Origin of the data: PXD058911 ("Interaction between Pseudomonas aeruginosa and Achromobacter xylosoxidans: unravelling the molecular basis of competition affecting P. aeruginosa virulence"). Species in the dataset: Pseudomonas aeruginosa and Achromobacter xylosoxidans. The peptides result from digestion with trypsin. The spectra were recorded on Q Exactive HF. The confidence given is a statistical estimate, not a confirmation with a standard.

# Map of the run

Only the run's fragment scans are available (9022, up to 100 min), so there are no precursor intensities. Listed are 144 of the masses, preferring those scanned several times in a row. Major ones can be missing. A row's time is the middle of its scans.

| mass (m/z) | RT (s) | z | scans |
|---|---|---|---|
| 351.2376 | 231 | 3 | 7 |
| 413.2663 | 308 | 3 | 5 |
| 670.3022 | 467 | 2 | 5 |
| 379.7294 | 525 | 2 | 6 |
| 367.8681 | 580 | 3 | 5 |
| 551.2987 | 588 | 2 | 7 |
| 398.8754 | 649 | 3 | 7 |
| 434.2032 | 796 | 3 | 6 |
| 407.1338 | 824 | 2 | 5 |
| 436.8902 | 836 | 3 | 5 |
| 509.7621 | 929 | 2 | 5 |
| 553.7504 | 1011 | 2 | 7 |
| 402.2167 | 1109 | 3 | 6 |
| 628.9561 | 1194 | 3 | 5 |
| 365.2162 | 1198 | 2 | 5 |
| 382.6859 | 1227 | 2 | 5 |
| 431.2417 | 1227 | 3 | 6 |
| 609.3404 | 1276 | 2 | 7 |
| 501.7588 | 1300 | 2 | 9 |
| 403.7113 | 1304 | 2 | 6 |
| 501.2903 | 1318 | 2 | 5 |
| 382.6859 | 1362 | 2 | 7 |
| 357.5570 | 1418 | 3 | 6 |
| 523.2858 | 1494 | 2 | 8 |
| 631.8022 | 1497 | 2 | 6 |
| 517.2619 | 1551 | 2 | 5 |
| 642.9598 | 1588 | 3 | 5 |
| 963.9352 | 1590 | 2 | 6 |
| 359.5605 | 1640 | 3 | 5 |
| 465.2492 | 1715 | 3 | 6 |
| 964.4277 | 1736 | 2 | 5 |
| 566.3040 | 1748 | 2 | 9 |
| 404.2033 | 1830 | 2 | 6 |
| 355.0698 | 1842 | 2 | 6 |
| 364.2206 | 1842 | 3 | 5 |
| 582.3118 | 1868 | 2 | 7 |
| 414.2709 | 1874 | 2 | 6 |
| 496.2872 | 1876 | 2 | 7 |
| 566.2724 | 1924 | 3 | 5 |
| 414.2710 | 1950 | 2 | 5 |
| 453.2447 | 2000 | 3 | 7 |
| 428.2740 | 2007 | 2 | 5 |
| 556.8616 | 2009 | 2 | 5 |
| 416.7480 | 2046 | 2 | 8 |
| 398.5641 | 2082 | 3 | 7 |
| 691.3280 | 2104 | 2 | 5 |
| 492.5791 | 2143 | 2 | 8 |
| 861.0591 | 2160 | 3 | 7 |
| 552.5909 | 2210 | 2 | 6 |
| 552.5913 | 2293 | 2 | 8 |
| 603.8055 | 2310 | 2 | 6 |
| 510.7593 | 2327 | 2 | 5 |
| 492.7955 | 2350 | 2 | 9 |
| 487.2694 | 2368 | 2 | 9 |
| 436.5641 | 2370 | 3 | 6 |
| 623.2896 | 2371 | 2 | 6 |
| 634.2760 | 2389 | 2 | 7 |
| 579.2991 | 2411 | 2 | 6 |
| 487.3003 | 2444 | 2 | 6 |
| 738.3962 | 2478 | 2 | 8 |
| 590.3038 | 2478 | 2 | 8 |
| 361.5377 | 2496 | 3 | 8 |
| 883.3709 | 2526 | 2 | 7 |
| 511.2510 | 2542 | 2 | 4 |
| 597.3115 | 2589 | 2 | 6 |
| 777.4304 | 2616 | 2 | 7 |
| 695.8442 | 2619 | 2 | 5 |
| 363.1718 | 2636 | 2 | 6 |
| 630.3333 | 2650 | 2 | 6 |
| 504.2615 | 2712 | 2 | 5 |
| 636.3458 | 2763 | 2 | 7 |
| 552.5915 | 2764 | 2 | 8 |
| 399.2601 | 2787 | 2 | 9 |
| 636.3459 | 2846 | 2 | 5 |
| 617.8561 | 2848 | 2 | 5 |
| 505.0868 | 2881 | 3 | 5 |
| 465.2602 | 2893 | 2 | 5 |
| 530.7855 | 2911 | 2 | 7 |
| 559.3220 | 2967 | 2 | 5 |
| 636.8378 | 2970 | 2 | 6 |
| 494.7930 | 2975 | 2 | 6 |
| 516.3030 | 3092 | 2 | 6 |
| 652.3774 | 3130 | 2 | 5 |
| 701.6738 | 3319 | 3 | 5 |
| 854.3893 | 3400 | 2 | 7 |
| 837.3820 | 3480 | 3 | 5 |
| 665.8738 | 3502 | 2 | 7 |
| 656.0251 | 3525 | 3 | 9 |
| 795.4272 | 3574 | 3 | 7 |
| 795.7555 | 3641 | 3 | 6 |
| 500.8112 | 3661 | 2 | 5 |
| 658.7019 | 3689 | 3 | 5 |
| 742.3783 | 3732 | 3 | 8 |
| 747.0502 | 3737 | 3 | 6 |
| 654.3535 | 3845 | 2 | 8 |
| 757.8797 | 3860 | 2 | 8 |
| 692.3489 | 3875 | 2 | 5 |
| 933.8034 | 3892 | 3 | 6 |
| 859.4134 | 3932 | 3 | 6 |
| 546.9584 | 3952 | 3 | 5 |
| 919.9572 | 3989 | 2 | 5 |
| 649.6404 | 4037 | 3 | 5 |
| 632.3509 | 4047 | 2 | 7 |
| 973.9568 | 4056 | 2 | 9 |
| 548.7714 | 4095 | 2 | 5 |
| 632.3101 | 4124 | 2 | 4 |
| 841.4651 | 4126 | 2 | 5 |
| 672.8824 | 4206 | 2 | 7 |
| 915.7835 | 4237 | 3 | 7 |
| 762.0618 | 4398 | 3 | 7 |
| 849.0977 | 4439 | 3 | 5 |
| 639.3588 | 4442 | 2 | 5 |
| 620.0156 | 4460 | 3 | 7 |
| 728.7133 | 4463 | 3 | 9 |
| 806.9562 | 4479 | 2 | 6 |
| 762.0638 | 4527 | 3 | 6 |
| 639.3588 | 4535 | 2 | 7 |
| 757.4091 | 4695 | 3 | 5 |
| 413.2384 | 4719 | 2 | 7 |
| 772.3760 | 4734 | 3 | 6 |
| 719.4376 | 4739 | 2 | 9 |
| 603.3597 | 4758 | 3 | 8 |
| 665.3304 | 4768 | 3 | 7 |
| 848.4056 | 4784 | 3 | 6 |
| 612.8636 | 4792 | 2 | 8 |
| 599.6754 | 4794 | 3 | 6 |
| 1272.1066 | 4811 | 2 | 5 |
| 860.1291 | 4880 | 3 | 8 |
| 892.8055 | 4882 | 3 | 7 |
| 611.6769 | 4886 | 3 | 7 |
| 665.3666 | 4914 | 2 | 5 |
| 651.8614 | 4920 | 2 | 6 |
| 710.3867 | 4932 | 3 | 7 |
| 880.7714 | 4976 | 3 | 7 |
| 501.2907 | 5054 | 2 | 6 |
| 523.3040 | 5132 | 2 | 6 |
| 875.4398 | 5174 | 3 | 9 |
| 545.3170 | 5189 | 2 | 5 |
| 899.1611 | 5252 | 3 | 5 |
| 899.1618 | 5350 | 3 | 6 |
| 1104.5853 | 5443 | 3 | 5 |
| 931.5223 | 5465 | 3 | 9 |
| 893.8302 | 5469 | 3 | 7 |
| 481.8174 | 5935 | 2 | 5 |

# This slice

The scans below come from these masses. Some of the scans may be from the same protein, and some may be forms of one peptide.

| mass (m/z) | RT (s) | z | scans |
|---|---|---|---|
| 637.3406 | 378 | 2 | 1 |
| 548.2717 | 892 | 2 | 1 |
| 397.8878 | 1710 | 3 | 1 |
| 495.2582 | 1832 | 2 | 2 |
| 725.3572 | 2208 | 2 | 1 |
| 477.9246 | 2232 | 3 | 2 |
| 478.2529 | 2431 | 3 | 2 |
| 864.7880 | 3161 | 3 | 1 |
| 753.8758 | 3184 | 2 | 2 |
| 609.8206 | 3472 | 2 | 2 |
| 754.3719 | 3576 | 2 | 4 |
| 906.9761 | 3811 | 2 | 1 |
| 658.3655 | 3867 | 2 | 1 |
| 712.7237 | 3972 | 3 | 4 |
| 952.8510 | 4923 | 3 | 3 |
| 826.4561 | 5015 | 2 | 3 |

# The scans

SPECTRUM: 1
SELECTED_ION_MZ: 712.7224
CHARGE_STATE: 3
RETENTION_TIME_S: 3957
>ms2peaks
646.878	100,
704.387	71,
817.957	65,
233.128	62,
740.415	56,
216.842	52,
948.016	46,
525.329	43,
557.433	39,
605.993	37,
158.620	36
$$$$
Assignment: AGLPYGVADAGDIPALGRPVAR
Probability correct: 60%
Not ruled out: none close
Fragment ions:
646.878,y13++
704.387,y14++
817.957,y17++
948.016,y19++
525.329,y10++

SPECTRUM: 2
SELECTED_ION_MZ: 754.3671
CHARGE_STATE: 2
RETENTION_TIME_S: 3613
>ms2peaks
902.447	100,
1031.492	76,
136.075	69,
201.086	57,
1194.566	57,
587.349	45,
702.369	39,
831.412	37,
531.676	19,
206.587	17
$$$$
Assignment: EALYEAQ(deam)DAVLER
Probability correct: 99%
Not ruled out: none close
Fragment ions:
902.447,y8+
1031.492,y9+
136.075,immonium Y
201.086,b2+
1194.566,y10+
587.349,y5+
702.369,y6+
831.412,y7+

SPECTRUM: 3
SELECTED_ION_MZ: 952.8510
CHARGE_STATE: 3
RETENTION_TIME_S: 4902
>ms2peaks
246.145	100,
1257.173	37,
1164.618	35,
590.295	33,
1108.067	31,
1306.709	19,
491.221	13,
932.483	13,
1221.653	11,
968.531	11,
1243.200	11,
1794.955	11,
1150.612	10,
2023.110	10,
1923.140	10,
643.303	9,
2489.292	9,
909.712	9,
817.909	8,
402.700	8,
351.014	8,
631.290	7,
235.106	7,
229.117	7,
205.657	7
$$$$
Assignment: YAGQAVKVDGEELLVIREDEILAVVQ
Probability correct: 90%
Not ruled out: none close
Fragment ions:
246.145,y2+
1164.618,b21++
590.295,b6+
1108.067,b20++
491.221,b5+
932.483,b9+
235.106,b2+
229.117,y2-NH3+

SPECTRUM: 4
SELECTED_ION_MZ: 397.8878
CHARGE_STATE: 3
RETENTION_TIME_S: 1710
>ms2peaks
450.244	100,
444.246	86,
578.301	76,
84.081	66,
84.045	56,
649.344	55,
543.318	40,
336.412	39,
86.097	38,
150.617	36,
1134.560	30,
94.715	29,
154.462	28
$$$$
Assignment: KSDIVAQFQR
Probability correct: 90%
Not ruled out: none close
Fragment ions:
450.244,y3+
444.246,b4+
578.301,y4+
84.081,immonium K-NH3
84.045,immonium Q-NH3
649.344,y5+
543.318,b5+
86.097,immonium L/I

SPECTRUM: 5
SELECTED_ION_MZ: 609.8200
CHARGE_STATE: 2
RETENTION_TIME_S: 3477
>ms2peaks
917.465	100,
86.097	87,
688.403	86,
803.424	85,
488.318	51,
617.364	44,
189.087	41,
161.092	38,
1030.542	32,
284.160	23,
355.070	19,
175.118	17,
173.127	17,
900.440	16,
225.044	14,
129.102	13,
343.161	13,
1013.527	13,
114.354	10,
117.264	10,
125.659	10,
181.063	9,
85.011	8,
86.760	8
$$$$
Assignment: TSLNDAESLLR
Probability correct: 99%
Not ruled out: none close
Fragment ions:
917.465,y8+
86.097,immonium L/I
688.403,y6+
803.424,y7+
488.318,y4+
617.364,y5+
189.087,b2+
161.092,a2+
1030.542,y9+
284.160,b3-H2O+
175.118,y1+
900.440,y8-NH3+
343.161,int. LND
1013.527,y9-NH3+

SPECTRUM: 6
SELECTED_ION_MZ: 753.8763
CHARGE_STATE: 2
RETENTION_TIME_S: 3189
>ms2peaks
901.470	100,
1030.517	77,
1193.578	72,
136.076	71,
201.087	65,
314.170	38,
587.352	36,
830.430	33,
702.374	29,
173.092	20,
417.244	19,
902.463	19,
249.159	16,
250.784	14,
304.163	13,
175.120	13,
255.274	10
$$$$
Relative to scan 2, this peptide measures about 0.98 Da lighter. Recurring here: that scan's b2+, y5+ and y6+. Moved by the same mass: scan 2's y7+ to 830.430, y8+ to 901.470, y9+ to 1030.517, y10+ to 1193.578.
Assignment: EALYEAQDAVLER
Probability correct: 99%
Not ruled out: none close
Fragment ions:
901.470,y8+
1030.517,y9+
1193.578,y10+
136.076,immonium Y
201.087,b2+
314.170,b3+
587.352,y5+
830.430,y7+
702.374,y6+
173.092,a2+
417.244,y3+
304.163,y2+
175.120,y1+

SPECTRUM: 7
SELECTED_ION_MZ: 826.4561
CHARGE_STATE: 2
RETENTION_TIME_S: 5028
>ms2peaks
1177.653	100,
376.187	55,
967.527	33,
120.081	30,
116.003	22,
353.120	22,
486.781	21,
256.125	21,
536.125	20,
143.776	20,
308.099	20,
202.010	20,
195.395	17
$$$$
Assignment: IFDVPLGILATSSYR
Probability correct: 60%
Not ruled out: none close
Fragment ions:
1177.653,y11+
376.187,b3+
967.527,y9+
120.081,immonium F

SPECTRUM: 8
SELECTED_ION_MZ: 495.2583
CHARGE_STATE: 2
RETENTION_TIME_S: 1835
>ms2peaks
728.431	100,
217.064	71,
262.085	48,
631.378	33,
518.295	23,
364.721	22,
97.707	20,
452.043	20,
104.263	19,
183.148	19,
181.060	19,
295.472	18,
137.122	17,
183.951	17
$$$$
Assignment: M(ox)NPITLER
Probability correct: 90%
Not ruled out: none close
Fragment ions:
728.431,y6+
262.085,b2+
631.378,y5+
518.295,y4+
364.721,y6++

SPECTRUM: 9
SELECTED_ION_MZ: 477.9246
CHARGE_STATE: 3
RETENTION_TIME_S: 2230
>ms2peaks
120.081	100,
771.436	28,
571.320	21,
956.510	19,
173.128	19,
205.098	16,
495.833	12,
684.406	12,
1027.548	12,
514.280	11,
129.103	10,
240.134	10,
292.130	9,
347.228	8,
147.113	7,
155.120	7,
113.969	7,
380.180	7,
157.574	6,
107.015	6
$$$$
Assignment: FGSLAGQSLSHSLK
Probability correct: 99%
Not ruled out: none close
Fragment ions:
120.081,immonium F
771.436,y7+
571.320,y5+
956.510,y9+
205.098,b2+
684.406,y6+
1027.548,y10+
514.280,y10++
129.103,y1-H2O+
292.130,b3+
347.228,y3+
147.113,y1+

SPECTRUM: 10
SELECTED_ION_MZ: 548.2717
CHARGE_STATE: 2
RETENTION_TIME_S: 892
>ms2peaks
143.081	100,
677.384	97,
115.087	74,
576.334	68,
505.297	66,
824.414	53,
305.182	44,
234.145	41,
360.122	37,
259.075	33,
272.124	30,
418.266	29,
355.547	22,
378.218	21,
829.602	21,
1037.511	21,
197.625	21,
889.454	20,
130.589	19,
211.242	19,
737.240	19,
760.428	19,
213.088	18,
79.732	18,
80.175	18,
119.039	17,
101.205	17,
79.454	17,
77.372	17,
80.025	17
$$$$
Assignment: AAEM(ox)TASLASK
Probability correct: 99%
Not ruled out: none close
Fragment ions:
143.081,b2+
677.384,y7+
115.087,a2+
576.334,y6+
505.297,y5+
824.414,y8+
305.182,y3+
234.145,y2+
272.124,b3+
418.266,y4+

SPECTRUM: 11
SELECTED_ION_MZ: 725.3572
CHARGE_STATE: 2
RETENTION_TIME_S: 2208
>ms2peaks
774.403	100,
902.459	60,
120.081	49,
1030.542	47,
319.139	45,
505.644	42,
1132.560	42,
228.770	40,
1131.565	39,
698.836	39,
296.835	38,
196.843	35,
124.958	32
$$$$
Assignment: NGFTQQGQVDLSR
Probability correct: 90%
Not ruled out: none close
Fragment ions:
774.403,y7+
902.459,y8+
120.081,immonium F
319.139,b3+
1132.560,y10+ isotope
1131.565,y10+

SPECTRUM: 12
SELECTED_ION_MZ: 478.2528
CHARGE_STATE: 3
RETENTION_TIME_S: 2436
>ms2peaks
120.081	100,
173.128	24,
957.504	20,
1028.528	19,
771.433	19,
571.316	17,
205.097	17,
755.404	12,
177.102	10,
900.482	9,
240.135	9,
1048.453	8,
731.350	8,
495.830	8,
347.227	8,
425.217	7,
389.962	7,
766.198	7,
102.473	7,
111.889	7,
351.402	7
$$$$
Compared with scan 9, this peptide measures about 0.98 Da heavier. Recurring here: scan 9's b2+, y3+, y5+ and y7+. Moved by the same mass: scan 9's y9+ to 957.504, y10+ to 1028.528.
Assignment: FGSLAGQ(deam)SLSHSLK
Probability correct: 98%
Not ruled out: none close
Fragment ions:
120.081,immonium F
957.504,y9+
1028.528,y10+
771.433,y7+
571.316,y5+
205.097,b2+
177.102,a2+
900.482,y8+
347.227,y3+

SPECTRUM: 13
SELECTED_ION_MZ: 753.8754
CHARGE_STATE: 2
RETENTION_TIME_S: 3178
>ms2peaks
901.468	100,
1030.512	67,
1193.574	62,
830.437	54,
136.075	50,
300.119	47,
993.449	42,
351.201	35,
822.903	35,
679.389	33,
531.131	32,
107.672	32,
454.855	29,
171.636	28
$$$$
Same precursor as scan 6 and at about the same time. Recurring here: scan 6's y7+, y8+, y9+ and y10+.
Assignment: EALYEAQDAVLER
Probability correct: 90%
Not ruled out: none close
Fragment ions:
901.468,y8+
1030.512,y9+
1193.574,y10+
830.437,y7+
136.075,immonium Y

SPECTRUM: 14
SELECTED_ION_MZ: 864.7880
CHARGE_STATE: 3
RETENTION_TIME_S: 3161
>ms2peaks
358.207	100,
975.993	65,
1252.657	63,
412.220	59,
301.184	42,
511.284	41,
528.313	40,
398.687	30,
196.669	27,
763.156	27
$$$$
Assignment: TASGIVIPDSAAEKPDQGEVVAVGPGK
Probability correct: 60%
Not ruled out: none close
Fragment ions:
358.207,y4+
975.993,y20++
1252.657,y13+
412.220,b5-H2O+
301.184,y3+
511.284,b6-H2O+
528.313,y6+

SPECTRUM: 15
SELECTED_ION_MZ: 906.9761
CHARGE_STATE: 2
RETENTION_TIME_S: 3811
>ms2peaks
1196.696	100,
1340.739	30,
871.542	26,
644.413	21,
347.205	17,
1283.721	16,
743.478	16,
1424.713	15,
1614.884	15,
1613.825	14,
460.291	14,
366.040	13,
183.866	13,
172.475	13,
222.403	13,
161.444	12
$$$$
Assignment: AQGDTGSPEVQVALLTAR
Probability correct: 99%
Not ruled out: none close
Fragment ions:
1196.696,y11+
1340.739,y13+
871.542,y8+
644.413,y6+
347.205,y3+
1283.721,y12+
743.478,y7+
1613.825,y16+
460.291,y4+

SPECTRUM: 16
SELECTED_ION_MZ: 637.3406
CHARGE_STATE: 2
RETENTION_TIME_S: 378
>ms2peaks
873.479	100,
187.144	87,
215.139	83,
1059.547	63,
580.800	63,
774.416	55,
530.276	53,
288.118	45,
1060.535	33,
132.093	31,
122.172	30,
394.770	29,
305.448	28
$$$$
Assignment: ITGEVENQQKK
Probability correct: 90%
Not ruled out: none close
Fragment ions:
873.479,y7+
187.144,a2+
215.139,b2+
1059.547,y9+
580.800,y10++
774.416,y6+
530.276,y9++
288.118,int. TGE

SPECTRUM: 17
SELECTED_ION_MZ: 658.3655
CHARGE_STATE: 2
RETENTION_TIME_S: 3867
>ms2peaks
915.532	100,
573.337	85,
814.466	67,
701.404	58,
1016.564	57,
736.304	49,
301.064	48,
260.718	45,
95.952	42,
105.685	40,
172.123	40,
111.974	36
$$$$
Assignment: ADLTTLQGVIER
Probability correct: 90%
Not ruled out: none close
Fragment ions:
915.532,y8+
573.337,y5+
814.466,y7+
701.404,y6+
1016.564,y9+

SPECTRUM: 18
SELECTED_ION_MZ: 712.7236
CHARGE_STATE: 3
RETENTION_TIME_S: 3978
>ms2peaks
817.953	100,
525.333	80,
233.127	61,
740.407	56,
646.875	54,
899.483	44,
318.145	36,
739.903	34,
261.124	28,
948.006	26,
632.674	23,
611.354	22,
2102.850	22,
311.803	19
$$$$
Assignment: AGLPYGVADAGDIPALGRPVAR
Probability correct: 90%
Not ruled out: none close
Fragment ions:
817.953,y17++
525.333,y10++
233.127,int. PY-CO
740.407,y15++ isotope
646.875,y13++
899.483,y18++
318.145,int. PYG
739.903,y15++
261.124,int. PY
948.006,y19++
611.354,y12++

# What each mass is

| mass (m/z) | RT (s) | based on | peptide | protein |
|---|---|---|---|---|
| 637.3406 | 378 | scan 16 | ITGEVENQQKK | popB |
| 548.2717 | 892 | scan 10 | AAEM(ox)TASLASK | popB |
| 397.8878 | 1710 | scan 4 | KSDIVAQFQR | rpsO |
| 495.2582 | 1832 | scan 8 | M(ox)NPITLER | popB |
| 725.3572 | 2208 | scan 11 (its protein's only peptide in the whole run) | NGFTQQGQVDLSR | pilY1 (rests on one peptide) |
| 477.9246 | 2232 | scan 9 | FGSLAGQSLSHSLK | popB |
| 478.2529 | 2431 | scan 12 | FGSLAGQ(deam)SLSHSLK | popB |
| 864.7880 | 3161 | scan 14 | TASGIVIPDSAAEKPDQGEVVAVGPGK (uncertain) | groES, if the peptide is right |
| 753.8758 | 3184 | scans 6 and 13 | EALYEAQDAVLER | DUF883 family protein (A0A0D6IHY0) |
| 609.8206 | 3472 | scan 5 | TSLNDAESLLR | DUF883 family protein (A0A0D6IHY0) |
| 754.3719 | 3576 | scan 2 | EALYEAQ(deam)DAVLER | DUF883 family protein (A0A0D6IHY0) |
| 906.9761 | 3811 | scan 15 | AQGDTGSPEVQVALLTAR | rpsO |
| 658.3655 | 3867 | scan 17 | ADLTTLQGVIER | popB |
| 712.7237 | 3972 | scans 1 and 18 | AGLPYGVADAGDIPALGRPVAR | popB |
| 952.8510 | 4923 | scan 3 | YAGQAVKVDGEELLVIREDEILAVVQ | groES |
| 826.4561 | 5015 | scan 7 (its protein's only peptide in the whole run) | IFDVPLGILATSSYR (uncertain) | Phosphoribosyltransferase (A0A2T5CQQ1), if the peptide is right (rests on one peptide) |

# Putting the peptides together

- Scans 2, 5, 6 and 13: 2 peptides of DUF883 family protein (O9570_19895, A0A0D6IHY0, Alcaligenes xylosoxydans). These scans cover residues 20-30 and 56-68 of its 105 residues.
- Scans 4 and 15: 2 peptides of Small ribosomal subunit protein uS15 (rpsO, A0A0A5JEH3, Alcaligenes xylosoxydans). These scans cover residues 8-35 of its 89 residues.
- Scans 8, 9, 10, 12, 16, 17 and 18: 6 peptides of Translocator protein PopB (popB, Q9I324, Pseudomonas aeruginosa). These scans cover residues 1-30, 117-127, 268-278, 286-299 and 339-350 of its 390 residues. Scan 1 may belong here too.